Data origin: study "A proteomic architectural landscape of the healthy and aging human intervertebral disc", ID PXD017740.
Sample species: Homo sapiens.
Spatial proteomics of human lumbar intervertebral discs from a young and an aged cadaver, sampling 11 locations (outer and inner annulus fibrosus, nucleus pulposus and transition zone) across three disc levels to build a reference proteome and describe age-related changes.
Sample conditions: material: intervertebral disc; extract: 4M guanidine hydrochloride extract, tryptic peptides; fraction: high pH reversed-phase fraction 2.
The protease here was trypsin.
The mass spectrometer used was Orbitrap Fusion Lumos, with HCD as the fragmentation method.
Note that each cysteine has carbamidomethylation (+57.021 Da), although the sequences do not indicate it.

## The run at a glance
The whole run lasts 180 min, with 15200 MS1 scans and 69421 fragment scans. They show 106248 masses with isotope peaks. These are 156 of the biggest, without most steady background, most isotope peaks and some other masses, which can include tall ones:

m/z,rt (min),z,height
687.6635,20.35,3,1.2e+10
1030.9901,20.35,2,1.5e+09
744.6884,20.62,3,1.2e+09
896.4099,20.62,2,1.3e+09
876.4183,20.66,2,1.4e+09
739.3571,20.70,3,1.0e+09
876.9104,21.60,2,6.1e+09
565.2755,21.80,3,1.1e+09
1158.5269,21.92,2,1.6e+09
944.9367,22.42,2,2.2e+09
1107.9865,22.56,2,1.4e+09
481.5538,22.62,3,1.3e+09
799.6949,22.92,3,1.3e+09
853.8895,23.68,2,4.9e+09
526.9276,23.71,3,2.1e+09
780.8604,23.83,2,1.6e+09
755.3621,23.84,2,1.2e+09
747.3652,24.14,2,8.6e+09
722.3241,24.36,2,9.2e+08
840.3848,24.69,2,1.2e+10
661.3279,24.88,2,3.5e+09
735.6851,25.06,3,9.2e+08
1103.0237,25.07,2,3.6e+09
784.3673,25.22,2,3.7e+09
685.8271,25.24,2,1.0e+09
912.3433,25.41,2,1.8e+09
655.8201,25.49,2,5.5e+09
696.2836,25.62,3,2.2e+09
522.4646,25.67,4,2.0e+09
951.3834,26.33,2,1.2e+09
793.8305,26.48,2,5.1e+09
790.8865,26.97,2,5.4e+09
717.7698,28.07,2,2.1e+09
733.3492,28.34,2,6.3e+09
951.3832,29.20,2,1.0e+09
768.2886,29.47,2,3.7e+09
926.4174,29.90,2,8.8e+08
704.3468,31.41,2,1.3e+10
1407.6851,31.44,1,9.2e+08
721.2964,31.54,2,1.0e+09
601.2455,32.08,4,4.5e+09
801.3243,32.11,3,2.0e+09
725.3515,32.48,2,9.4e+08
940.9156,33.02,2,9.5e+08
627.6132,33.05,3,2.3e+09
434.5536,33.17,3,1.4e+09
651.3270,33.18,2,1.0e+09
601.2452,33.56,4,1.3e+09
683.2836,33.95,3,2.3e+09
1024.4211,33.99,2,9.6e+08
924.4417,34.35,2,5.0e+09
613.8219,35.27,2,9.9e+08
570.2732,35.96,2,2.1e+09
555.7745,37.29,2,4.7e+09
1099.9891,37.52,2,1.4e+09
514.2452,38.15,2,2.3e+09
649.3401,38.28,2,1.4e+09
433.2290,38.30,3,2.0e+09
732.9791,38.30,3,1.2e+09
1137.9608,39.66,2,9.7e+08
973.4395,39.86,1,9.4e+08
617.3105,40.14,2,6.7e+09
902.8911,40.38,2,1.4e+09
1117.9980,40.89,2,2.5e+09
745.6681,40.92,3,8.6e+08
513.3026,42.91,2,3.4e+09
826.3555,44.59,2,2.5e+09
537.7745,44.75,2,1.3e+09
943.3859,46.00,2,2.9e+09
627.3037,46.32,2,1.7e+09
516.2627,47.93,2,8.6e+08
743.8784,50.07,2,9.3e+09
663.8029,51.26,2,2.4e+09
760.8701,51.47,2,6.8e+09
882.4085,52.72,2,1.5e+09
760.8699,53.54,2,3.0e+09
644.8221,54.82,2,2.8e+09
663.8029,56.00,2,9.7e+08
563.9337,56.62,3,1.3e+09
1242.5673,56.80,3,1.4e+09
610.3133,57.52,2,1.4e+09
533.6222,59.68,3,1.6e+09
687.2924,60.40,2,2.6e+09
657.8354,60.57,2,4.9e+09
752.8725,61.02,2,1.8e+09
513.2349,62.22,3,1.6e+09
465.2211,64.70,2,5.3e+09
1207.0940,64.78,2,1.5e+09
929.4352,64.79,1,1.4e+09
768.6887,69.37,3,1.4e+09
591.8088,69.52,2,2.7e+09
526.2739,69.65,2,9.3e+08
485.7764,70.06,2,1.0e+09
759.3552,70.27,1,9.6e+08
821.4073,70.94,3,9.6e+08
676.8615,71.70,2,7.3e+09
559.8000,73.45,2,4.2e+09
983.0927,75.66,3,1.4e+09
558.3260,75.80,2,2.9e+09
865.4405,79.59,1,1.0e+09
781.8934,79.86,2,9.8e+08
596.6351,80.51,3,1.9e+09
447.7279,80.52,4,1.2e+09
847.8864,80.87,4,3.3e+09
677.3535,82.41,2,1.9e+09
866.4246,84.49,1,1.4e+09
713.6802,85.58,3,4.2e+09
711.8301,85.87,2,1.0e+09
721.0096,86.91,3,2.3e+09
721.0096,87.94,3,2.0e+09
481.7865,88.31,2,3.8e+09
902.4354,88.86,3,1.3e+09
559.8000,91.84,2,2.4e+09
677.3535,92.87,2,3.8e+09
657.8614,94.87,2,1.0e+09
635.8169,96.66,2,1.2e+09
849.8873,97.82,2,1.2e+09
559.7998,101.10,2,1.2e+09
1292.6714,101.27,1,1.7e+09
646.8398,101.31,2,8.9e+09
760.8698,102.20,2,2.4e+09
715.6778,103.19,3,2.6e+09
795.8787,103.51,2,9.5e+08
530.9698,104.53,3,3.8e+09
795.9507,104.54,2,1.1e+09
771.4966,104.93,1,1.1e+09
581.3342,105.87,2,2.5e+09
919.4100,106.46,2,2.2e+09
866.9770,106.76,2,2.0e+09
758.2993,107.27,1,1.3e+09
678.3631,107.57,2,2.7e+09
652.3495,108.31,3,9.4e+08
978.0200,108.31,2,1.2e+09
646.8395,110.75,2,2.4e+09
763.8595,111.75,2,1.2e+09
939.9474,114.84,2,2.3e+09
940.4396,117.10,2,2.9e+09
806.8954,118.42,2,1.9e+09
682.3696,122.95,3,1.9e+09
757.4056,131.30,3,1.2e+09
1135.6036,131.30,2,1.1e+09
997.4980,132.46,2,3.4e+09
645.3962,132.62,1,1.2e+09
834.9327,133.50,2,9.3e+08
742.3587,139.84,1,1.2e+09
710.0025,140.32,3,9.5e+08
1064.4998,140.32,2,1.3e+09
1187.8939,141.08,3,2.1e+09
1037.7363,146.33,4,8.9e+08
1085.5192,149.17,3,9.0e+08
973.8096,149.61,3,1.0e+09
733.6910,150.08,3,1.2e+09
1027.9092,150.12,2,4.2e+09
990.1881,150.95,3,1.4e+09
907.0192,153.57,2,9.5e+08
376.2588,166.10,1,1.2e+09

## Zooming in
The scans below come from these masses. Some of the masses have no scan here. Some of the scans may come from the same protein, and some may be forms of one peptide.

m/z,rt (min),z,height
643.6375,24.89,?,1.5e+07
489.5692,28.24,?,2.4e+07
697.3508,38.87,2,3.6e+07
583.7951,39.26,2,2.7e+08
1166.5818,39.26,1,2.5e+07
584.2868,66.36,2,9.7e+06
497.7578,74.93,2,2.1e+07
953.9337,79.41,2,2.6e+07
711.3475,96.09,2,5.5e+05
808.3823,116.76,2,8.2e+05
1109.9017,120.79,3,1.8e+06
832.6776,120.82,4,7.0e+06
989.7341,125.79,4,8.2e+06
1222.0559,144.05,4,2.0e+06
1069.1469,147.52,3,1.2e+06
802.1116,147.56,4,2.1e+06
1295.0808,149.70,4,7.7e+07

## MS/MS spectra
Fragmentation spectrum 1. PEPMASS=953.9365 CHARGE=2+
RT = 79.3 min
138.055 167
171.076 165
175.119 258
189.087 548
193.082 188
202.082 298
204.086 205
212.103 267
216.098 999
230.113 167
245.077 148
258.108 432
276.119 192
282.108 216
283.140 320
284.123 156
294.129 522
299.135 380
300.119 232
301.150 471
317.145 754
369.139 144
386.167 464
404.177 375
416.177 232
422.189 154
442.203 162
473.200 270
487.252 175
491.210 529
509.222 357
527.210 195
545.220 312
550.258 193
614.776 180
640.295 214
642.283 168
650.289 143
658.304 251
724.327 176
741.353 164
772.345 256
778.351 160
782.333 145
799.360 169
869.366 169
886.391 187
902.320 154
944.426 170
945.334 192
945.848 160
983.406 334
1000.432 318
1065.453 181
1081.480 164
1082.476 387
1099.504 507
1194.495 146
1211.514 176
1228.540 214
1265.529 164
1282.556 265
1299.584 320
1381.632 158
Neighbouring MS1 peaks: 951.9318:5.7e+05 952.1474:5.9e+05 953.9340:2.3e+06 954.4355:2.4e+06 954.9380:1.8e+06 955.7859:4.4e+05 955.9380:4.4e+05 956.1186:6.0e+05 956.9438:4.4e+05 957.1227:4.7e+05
First choice: NSVDELNNNVEAVSQTSS - 99%
Peak assignments: 171.076 is int. TS-18, 189.087 is int. TS, 193.082 is y2, 202.082 is b2, 212.103 is int. QT-18, 216.098 is int. SQ, 230.113 is int. QT, 245.077 is int. DE, 276.119 is y3-18, 283.140 is b3-18, 284.123 is b3-17, 294.129 is y3, 299.135 is int. SQT-18, 301.150 is b3, 317.145 is int. SQT, 404.177 is y4-18, 416.177 is b4, 422.189 is y4, 442.203 is int. NNNV, 491.210 is y5-18, 509.222 is y5, 527.210 is b5-18, 545.220 is b5, 640.295 is b6-18, 658.304 is b6, 772.345 is b7, 869.366 is b8-17, 886.391 is b8, 983.406 is b9-17, 1000.432 is b9, 1081.480 is b10-18, 1082.476 is b10-17, 1099.504 is b10, 1211.514 is b11-17, 1228.540 is b11, 1282.556 is b12-17, 1299.584 is b12, 1381.632 is b13-17

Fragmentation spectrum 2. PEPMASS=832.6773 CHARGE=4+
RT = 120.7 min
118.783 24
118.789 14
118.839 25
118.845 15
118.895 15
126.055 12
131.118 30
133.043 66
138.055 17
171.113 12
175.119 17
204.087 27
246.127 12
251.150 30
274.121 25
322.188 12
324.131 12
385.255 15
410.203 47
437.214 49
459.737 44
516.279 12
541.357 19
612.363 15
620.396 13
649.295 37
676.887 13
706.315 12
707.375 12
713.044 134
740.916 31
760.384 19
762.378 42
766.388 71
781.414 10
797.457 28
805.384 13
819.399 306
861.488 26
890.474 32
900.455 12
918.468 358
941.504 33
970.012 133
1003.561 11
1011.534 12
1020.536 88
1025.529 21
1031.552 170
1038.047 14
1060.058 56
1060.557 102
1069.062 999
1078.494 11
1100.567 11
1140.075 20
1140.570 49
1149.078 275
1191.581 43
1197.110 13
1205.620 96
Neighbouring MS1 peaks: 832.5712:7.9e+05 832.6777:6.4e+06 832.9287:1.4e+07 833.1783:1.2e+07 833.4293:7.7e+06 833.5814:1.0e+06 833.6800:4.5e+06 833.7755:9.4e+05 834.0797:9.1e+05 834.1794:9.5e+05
First choice: LHADPDLGVLCPTGCQLQEALLQQERPIR - 99%
Peak assignments: 133.043 is imm C(cam), 171.113 is int. LG, 175.119 is y1, 246.127 is int. LC-28, 251.150 is b2, 274.121 is int. LC, 322.188 is b3, 324.131 is int. HAD, 385.255 is y3, 410.203 is b8^2, 437.214 is b4, 459.737 is b9^2, 516.279 is b10^2, 541.357 is y4, 612.363 is y10^2, 649.295 is b6, 676.887 is y11^2, 713.044 is y18^3, 740.916 is y12^2, 762.378 is b7, 766.388 is y19^3, 797.457 is y13^2, 819.399 is b8, 861.488 is y14^2, 890.474 is a9, 900.455 is b9-18, 918.468 is b9, 941.504 is y15^2, 970.012 is y16^2, 1003.561 is a10, 1011.534 is y17-18^2, 1020.536 is y17^2, 1031.552 is b10, 1060.058 is y18-18^2, 1060.557 is y18-17^2, 1069.062 is y18^2, 1140.075 is y19-18^2, 1140.570 is y19-17^2, 1149.078 is y19^2, 1191.581 is b11, 1197.110 is y20-17^2, 1205.620 is y20^2

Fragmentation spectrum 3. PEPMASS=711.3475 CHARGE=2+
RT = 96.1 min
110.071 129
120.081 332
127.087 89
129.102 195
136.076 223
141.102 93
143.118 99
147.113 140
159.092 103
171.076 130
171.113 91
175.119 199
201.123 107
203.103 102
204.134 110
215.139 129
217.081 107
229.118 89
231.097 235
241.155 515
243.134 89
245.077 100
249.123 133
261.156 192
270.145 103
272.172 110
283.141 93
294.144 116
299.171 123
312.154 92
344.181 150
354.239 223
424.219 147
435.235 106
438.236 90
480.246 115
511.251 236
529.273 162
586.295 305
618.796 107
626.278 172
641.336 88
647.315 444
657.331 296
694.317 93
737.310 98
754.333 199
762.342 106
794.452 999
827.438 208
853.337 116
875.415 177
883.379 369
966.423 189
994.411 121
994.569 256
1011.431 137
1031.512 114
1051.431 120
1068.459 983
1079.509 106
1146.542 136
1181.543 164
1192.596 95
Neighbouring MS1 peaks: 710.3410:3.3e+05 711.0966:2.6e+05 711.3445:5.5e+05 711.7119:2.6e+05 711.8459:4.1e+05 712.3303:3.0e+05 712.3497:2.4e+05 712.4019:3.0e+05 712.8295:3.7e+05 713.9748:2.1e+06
First choice: [Formyl]-IVLGQEQDSYGGK - 85%
Peak assignments: 129.102 is y1-18, 136.076 is imm Y, 147.113 is y1, 204.134 is y2, 241.155 is b2, 261.156 is y3, 299.171 is int. LGQ, 354.239 is b3, 424.219 is y4, 511.251 is y5, 626.278 is y6, 737.310 is y7-17, 754.333 is y7, 883.379 is y8, 994.411 is y9-17, 1011.431 is y9, 1051.431 is y10-17, 1068.459 is y10, 1181.543 is y11

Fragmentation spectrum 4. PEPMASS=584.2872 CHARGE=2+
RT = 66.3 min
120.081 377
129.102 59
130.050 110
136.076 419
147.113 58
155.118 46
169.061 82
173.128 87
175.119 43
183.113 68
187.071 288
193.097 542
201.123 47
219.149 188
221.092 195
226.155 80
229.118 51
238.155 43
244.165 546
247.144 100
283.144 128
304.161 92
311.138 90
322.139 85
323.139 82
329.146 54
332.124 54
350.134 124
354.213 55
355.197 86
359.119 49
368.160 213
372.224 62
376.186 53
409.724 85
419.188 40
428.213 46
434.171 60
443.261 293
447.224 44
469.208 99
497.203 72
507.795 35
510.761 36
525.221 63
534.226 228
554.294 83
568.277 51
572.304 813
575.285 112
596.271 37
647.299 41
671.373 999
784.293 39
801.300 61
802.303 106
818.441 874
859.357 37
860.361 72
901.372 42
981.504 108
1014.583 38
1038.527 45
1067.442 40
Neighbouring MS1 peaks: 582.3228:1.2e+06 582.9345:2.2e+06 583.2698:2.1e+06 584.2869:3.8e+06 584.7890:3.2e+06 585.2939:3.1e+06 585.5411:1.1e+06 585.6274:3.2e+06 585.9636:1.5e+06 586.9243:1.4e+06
First choice: Q[Deamidated]GYFVEAQPK - 99%
Peak assignments: 120.081 is imm F, 129.102 is y1-18, 136.076 is imm Y, 147.113 is y1, 169.061 is b2-18, 187.071 is b2, 193.097 is int. GY-28, 201.123 is int. VE-28, 219.149 is int. FV-28, 221.092 is int. GY, 226.155 is y2-18, 229.118 is int. VE, 244.165 is y2, 247.144 is int. FV, 283.144 is int. YF-28, 311.138 is int. YF, 322.139 is a3, 329.146 is int. EAQ, 332.124 is b3-18, 350.134 is b3, 354.213 is y3-18, 355.197 is y3-17, 368.160 is int. GYF, 372.224 is y3, 376.186 is int. FVE, 409.724 is y7^2, 428.213 is int. VEAQ, 443.261 is y4, 447.224 is int. FVEA, 469.208 is a4, 497.203 is b4, 510.761 is y9-18^2, 554.294 is y5-18, 568.277 is a5, 572.304 is y5, 575.285 is parent-18^2, 596.271 is b5, 671.373 is y6, 818.441 is y7, 981.504 is y8, 1038.527 is y9

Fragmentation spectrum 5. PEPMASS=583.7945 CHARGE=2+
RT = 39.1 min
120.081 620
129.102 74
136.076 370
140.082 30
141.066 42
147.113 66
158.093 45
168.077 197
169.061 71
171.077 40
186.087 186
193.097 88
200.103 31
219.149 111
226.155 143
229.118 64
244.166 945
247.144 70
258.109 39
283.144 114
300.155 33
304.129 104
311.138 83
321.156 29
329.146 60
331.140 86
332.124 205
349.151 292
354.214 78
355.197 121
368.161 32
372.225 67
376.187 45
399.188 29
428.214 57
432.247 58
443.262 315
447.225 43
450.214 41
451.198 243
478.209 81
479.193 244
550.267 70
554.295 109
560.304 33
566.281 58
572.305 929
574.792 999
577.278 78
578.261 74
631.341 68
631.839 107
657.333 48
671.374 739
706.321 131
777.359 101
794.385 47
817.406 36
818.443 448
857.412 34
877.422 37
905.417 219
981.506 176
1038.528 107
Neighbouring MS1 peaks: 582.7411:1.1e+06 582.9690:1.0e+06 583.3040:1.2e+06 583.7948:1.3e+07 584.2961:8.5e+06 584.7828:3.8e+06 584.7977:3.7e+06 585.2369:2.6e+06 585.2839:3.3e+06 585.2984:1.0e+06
Relative to scan 4, the neutral mass is about 0.99 Da lighter. The peaks in common include scan 4's y2, y3, y4, y5, y6, y7, y8 and y9. Moved by the same mass: scan 4's b2 to 186.087, b3 to 349.151.
First choice: QGYFVEAQPK - 99%
Peak assignments: 120.081 is imm F, 129.102 is y1-18, 136.076 is imm Y, 147.113 is y1, 158.093 is a2, 168.077 is b2-18, 169.061 is b2-17, 186.087 is b2, 200.103 is int. AQ, 219.149 is int. FV-28, 226.155 is y2-18, 229.118 is int. VE, 244.166 is y2, 247.144 is int. FV, 283.144 is int. YF-28, 300.155 is int. VEA, 311.138 is int. YF, 321.156 is a3, 329.146 is int. EAQ, 331.140 is b3-18, 332.124 is b3-17, 349.151 is b3, 354.214 is y3-18, 355.197 is y3-17, 368.161 is int. GYF, 372.225 is y3, 376.187 is int. FVE, 428.214 is int. VEAQ, 443.262 is y4, 447.225 is int. FVEA, 478.209 is b4-18, 479.193 is b4-17, 554.295 is y5-18, 572.305 is y5, 574.792 is parent-18^2, 577.278 is b5-18, 578.261 is b5-17, 671.374 is y6, 706.321 is b6-18, 777.359 is b7-18, 818.443 is y7, 905.417 is b8-18, 981.506 is y8, 1038.528 is y9

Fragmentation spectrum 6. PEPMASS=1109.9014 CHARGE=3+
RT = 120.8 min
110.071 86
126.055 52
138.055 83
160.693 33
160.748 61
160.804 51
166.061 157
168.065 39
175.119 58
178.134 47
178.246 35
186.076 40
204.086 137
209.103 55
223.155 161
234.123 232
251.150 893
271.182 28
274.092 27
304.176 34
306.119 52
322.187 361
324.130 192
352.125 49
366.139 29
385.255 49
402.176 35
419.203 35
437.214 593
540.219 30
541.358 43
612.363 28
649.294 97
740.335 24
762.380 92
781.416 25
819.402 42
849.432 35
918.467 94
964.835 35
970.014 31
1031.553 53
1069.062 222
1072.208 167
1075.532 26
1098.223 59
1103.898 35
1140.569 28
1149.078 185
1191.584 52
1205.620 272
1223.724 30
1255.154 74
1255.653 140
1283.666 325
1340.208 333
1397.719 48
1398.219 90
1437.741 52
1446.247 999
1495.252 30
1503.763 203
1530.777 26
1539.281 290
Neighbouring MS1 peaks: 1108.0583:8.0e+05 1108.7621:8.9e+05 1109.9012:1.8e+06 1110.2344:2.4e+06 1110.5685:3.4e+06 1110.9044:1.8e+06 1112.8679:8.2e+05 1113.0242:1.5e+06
The same neutral mass as scan 2, at another charge and at about the same time. Shared peaks include that scan's y1, y3, y4, y10^2, y16^2, y18^2, y19^2 and y20^2.
First choice: LHADPDLGVLCPTGCQLQEALLQQERPIR - 99%
Peak assignments: 110.071 is imm H, 175.119 is y1, 209.103 is int. HA, 223.155 is a2, 251.150 is b2, 271.182 is y4^2, 304.176 is b3-18, 322.187 is b3, 324.130 is int. HAD, 385.255 is y3, 419.203 is b4-18, 437.214 is b4, 541.358 is y4, 612.363 is y10^2, 649.294 is b6, 762.380 is b7, 819.402 is b8, 918.467 is b9, 970.014 is y16^2, 1031.553 is b10, 1069.062 is y18^2, 1072.208 is y28^3, 1103.898 is parent-18^3, 1140.569 is y19-17^2, 1149.078 is y19^2, 1191.584 is b11, 1205.620 is y20^2, 1223.724 is y10, 1255.154 is y21^2, 1255.653 is y21^2+i, 1283.666 is y22^2, 1340.208 is y23^2, 1397.719 is y24^2, 1398.219 is y24^2+i, 1437.741 is y25-17^2, 1446.247 is y25^2, 1495.252 is y26-17^2, 1503.763 is y26^2, 1530.777 is y27-17^2, 1539.281 is y27^2

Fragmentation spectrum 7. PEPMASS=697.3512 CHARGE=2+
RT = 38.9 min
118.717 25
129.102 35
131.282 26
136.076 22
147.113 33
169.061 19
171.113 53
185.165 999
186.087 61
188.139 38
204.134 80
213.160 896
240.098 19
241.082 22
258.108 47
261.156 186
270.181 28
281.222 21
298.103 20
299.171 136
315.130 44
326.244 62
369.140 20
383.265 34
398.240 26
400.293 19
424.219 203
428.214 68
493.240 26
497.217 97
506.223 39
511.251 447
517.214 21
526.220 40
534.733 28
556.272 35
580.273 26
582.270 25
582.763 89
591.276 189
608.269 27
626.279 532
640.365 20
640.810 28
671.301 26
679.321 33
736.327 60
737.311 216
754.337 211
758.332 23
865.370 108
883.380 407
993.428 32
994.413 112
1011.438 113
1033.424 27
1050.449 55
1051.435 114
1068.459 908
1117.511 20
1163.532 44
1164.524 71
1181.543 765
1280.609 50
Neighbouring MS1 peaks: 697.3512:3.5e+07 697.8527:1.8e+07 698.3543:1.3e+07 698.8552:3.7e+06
Compared with scan 3, the neutral mass is about 27.99 Da lighter. The peaks in common include that scan's y4, y5, y6, y7, y8, y9, y10 and y11. Moved by the same mass: scan 3's b2 to 213.160, b3 to 326.244.
First choice: IVLGQEQDSYGGK - 99%
Peak assignments: 129.102 is y1-18, 136.076 is imm Y, 147.113 is y1, 171.113 is int. LG, 185.165 is a2, 186.087 is int. GQ, 204.134 is y2, 213.160 is b2, 240.098 is int. QE-18, 258.108 is int. QE, 261.156 is y3, 270.181 is int. VLG, 299.171 is int. LGQ, 315.130 is int. GQE, 326.244 is b3, 383.265 is b4, 398.240 is int. VLGQ, 424.219 is y4, 428.214 is int. LGQE, 493.240 is y5-18, 497.217 is y9-18^2, 506.223 is y9^2, 511.251 is y5, 526.220 is y10-17^2, 534.733 is y10^2, 582.270 is y11-18^2, 582.763 is y11-17^2, 591.276 is y11^2, 608.269 is y6-18, 626.279 is y6, 640.365 is b6, 640.810 is y12^2, 736.327 is y7-18, 737.311 is y7-17, 754.337 is y7, 865.370 is y8-18, 883.380 is y8, 993.428 is y9-18, 994.413 is y9-17, 1011.438 is y9, 1050.449 is y10-18, 1051.435 is y10-17, 1068.459 is y10, 1163.532 is y11-18, 1164.524 is y11-17, 1181.543 is y11, 1280.609 is y12

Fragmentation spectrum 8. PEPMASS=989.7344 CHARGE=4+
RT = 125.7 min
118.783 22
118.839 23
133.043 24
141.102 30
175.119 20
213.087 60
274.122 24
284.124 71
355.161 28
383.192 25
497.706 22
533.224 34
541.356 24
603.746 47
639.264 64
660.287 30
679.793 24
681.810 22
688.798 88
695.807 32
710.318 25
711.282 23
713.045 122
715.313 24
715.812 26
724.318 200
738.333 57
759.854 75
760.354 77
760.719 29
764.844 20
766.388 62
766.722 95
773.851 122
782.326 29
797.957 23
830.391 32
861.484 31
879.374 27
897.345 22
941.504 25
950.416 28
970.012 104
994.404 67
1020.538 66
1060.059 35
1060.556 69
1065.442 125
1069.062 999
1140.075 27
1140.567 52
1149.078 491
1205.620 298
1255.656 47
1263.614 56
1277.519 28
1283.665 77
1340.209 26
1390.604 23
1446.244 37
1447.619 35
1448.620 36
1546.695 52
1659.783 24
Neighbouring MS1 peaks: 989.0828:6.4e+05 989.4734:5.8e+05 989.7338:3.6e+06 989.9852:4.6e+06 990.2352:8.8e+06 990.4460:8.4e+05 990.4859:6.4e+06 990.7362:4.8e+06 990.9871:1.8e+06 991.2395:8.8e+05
Compared with scan 6, this peptide measures about 628.23 Da heavier. The peaks in common include that scan's y4, y16^2, y18^2, y19^2, y20^2, y22^2, y23^2 and y25^2. Moved by the same mass: that scan's b2 to 879.374 (b9 here), b3 to 950.416 (b10 here), b4 to 1065.442 (b11 here), b6 to 1277.519 (b13 here), b7 to 1390.604 (b14 here).
First choice: APDAGGCLHADPDLGVLCPTGCQLQEALLQQERPIR - 90%
Peak assignments: 133.043 is imm C(cam), 141.102 is a2, 175.119 is y1, 213.087 is int. PD, 274.122 is int. CL, 284.124 is b3, 355.161 is b4, 383.192 is int. PDLG, 533.224 is b11^2, 541.356 is y4, 639.264 is b13^2, 695.807 is b14^2, 713.045 is y18^3, 715.313 is b15-18^2, 715.812 is b15-18^2+i, 724.318 is b15^2, 764.844 is b16-18^2, 766.388 is y19^3, 766.722 is y19^3+i, 773.851 is b16^2, 830.391 is b17^2, 861.484 is y14^2, 879.374 is b9, 941.504 is y15^2, 950.416 is b10, 970.012 is y16^2, 1020.538 is y17^2, 1060.059 is y18-18^2, 1060.556 is y18-17^2, 1065.442 is b11, 1069.062 is y18^2, 1140.075 is y19-18^2, 1140.567 is y19-17^2, 1149.078 is y19^2, 1205.620 is y20^2, 1277.519 is b13, 1283.665 is y22^2, 1340.209 is y23^2, 1390.604 is b14, 1446.244 is y25^2, 1447.619 is b15, 1448.620 is b15+i, 1546.695 is b16, 1659.783 is b17

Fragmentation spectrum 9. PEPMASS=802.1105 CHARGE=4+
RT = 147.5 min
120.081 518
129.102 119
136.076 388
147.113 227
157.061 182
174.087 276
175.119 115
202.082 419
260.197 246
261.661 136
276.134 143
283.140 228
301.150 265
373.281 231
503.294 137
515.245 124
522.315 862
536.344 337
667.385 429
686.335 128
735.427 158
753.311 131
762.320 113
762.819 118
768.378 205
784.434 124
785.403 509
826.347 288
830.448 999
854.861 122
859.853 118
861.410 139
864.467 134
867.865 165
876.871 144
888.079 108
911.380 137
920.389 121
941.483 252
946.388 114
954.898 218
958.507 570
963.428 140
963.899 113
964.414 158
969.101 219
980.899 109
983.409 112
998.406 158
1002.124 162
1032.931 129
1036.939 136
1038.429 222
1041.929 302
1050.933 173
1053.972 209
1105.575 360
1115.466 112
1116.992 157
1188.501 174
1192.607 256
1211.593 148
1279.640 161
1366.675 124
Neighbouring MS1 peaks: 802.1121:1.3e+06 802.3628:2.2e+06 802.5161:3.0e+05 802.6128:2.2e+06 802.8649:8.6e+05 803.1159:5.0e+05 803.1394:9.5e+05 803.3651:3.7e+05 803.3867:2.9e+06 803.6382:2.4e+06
First choice: NSVDELNNNVEAVSQTSSSSFQYMYLLK + a calcium ion in place of two protons (+37.947 Da) (site open) - 90%
Peak assignments: 120.081 is imm F, 129.102 is y1-18, 136.076 is imm Y, 147.113 is y1, 174.087 is a2, 202.082 is b2, 260.197 is y2, 276.134 is int. FQ, 283.140 is b3-18, 301.150 is b3, 373.281 is y3, 536.344 is y4, 667.385 is y5, 830.448 is y6, 941.483 is y7-17, 958.507 is y7, 983.409 is b9-17, 1053.972 is y18^2, 1105.575 is y8, 1192.607 is y9, 1279.640 is y10, 1366.675 is y11

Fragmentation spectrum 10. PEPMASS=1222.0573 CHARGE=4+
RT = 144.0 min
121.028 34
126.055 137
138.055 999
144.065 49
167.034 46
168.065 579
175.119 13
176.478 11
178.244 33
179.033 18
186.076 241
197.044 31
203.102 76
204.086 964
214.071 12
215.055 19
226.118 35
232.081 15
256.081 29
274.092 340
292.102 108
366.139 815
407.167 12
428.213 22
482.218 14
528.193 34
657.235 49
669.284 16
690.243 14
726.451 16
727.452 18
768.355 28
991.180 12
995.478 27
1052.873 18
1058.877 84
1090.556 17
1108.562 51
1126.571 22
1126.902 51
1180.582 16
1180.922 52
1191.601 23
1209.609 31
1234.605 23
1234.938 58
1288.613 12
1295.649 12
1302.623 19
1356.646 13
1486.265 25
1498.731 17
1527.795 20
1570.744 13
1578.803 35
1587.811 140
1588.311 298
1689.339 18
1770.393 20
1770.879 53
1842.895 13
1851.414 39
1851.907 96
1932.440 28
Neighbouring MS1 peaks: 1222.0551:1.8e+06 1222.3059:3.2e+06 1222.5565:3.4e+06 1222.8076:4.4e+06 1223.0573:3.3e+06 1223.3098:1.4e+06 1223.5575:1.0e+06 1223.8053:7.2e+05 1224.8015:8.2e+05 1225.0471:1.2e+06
First choice: ESVTDHVNLITPLEKPLQN[Glycan:HexNAc4Hex5NeuAc1]FTLCFR - 90%
Peak assignments: 138.055 is HexNAc fragment, 144.065 is HexNAc fragment, 168.065 is HexNAc-2H2O, 175.119 is y1, 186.076 is HexNAc-H2O, 204.086 is HexNAc, 274.092 is NeuAc-H2O, 292.102 is NeuAc, 366.139 is HexHexNAc, 482.218 is y3, 528.193 is Hex2HexNAc, 657.235 is HexHexNAcNeuAc, 669.284 is b6, 768.355 is b7, 991.180 is Y0^3, 995.478 is b9, 1058.877 is Y1^3, 1090.556 is b10-18, 1108.562 is b10, 1126.571 is Y2^3, 1126.902 is Y2^3+i, 1180.582 is y9-18, 1191.601 is b11-18, 1209.609 is b11, 1234.605 is Y4^3, 1234.938 is Y4^3+i, 1288.613 is Y5^3, 1295.649 is y10, 1486.265 is Y0^2, 1587.811 is Y1^2, 1588.311 is Y1^2+i, 1689.339 is Y2^2, 1851.414 is Y4^2, 1851.907 is Y4^2+i, 1932.440 is Y5^2

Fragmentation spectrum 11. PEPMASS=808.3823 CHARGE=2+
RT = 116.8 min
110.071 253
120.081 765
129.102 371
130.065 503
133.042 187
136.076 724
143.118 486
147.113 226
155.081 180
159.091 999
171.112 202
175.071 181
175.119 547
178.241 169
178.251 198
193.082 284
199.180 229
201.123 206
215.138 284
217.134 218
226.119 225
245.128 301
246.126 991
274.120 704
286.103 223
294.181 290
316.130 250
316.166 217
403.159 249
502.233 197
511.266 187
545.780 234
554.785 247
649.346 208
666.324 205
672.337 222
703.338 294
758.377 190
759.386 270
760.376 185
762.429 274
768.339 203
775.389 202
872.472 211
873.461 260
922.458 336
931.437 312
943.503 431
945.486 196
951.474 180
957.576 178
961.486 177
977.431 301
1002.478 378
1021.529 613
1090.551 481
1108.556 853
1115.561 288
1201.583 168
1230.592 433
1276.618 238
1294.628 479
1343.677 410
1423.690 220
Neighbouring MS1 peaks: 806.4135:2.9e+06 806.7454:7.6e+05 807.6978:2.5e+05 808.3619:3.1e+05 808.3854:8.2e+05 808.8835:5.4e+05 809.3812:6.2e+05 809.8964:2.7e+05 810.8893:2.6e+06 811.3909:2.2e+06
First choice: FPAPVHICVSWESS - 99%
Peak assignments: 110.071 is imm H, 120.081 is imm F, 133.042 is imm C(cam), 159.091 is imm W, 175.071 is y2-18, 193.082 is y2, 217.134 is a2, 245.128 is b2, 316.166 is b3, 403.159 is int. SWE, 502.233 is int. VSWE, 511.266 is b9^2, 545.780 is b10-18^2, 554.785 is b10^2, 649.346 is b6, 703.338 is b12-18^2, 762.429 is b7, 922.458 is b8, 1021.529 is b9, 1090.551 is b10-18, 1108.556 is b10, 1276.618 is b11-18, 1294.628 is b11, 1423.690 is b12

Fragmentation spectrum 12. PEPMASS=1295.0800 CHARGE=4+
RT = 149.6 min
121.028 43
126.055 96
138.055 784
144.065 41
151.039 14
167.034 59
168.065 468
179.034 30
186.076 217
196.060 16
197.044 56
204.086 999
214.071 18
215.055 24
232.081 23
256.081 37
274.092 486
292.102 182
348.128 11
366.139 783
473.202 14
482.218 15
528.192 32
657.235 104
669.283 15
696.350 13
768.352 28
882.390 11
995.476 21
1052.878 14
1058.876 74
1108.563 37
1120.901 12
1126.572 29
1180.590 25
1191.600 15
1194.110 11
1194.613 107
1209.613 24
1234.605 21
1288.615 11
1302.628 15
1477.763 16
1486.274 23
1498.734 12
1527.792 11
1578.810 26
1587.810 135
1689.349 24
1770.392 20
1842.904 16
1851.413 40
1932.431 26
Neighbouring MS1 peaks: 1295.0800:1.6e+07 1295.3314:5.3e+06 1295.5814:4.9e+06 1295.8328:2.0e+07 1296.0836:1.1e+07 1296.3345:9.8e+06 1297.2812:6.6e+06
First choice: ESVTDHVNLITPLEKPLQN[Glycan:HexNAc4Hex5NeuAc2]FTLCFR picked at isotope +1 - 90%
Peak assignments: 138.055 is HexNAc fragment, 144.065 is HexNAc fragment, 168.065 is HexNAc-2H2O, 186.076 is HexNAc-H2O, 204.086 is HexNAc, 274.092 is NeuAc-H2O, 292.102 is NeuAc, 366.139 is HexHexNAc, 482.218 is y3, 528.192 is Hex2HexNAc, 657.235 is HexHexNAcNeuAc, 669.283 is b6, 696.350 is y5, 768.352 is b7, 882.390 is b8, 995.476 is b9, 1058.876 is Y1^3, 1108.563 is b10, 1126.572 is Y2^3, 1180.590 is y9-18, 1191.600 is b11-18, 1209.613 is b11, 1234.605 is Y4^3, 1288.615 is Y5^3, 1486.274 is Y0^2, 1587.810 is Y1^2, 1689.349 is Y2^2, 1851.413 is Y4^2, 1932.431 is Y5^2

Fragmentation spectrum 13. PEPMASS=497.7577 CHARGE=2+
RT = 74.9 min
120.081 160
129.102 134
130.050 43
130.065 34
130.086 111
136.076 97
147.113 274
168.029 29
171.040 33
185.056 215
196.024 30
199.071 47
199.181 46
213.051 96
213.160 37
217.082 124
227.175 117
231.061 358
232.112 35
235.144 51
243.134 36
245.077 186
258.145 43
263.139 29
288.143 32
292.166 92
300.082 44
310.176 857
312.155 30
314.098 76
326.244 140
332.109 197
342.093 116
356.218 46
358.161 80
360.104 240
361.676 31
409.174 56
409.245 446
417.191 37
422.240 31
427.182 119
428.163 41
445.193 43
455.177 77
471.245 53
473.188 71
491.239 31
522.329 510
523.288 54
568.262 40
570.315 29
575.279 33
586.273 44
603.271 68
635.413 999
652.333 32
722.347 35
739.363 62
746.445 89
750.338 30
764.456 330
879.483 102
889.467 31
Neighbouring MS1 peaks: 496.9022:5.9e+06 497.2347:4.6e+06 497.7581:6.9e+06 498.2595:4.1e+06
First choice: DN[Deamidated]ELLVYK - 99%
Peak assignments: 129.102 is y1-18, 130.086 is y1-17, 136.076 is imm Y, 147.113 is y1, 199.181 is int. LL-28, 213.051 is b2-18, 213.160 is int. LV, 217.082 is int. N[Deamidated]E-28, 227.175 is int. LL, 231.061 is b2, 235.144 is int. VY-28, 243.134 is int. EL, 245.077 is int. N[Deamidated]E, 263.139 is int. VY, 292.166 is y2-18, 310.176 is y2, 326.244 is int. LLV, 332.109 is a3, 342.093 is b3-18, 356.218 is int. ELL, 358.161 is int. N[Deamidated]EL, 360.104 is b3, 409.245 is y3, 445.193 is a4, 455.177 is b4-18, 471.245 is int. N[Deamidated]ELL, 473.188 is b4, 522.329 is y4, 568.262 is b5-18, 586.273 is b5, 635.413 is y5, 746.445 is y6-18, 764.456 is y6, 879.483 is y7

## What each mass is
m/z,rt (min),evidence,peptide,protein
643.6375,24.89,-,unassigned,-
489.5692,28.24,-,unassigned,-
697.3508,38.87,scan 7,IVLGQEQDSYGGK,APCS
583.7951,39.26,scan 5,QGYFVEAQPK,APCS
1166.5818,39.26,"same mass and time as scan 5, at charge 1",QGYFVEAQPK,APCS
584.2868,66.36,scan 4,Q[Deamidated]GYFVEAQPK,APCS
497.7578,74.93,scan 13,DN[Deamidated]ELLVYK,APCS
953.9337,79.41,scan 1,NSVDELNNNVEAVSQTSS,FGB
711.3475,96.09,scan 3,[Formyl]-IVLGQEQDSYGGK,APCS
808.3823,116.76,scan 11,FPAPVHICVSWESS,APCS
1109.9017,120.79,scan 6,LHADPDLGVLCPTGCQLQEALLQQERPIR,FGB
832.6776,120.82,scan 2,LHADPDLGVLCPTGCQLQEALLQQERPIR,FGB
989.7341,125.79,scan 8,APDAGGCLHADPDLGVLCPTGCQLQEALLQQERPIR,FGB
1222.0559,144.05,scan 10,ESVTDHVNLITPLEKPLQN[Glycan:HexNAc4Hex5NeuAc1]FTLCFR,APCS
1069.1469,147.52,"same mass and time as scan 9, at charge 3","NSVDELNNNVEAVSQTSSSSFQYMYLLK and a calcium ion in place of two protons (+37.947 Da), position not fixed by the fragments",FGB
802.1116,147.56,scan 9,"NSVDELNNNVEAVSQTSSSSFQYMYLLK, carrying a calcium ion in place of two protons (+37.947 Da) at an undetermined site",FGB
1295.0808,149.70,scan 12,ESVTDHVNLITPLEKPLQN[Glycan:HexNAc4Hex5NeuAc2]FTLCFR picked at isotope +1,APCS

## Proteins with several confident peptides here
- Scans 1, 2, 6, 8 and 9: 4 peptides of Fibrinogen beta chain (FGB, P02675). These scans cover residues 89-152 of its 491 residues.
- Scans 3, 4, 5, 7, 10, 11, 12 and 13: 5 peptides of Serum amyloid P-component (APCS, P02743). These scans cover residues 33-57, 77-84, 107-120 and 140-162 of its 223 residues.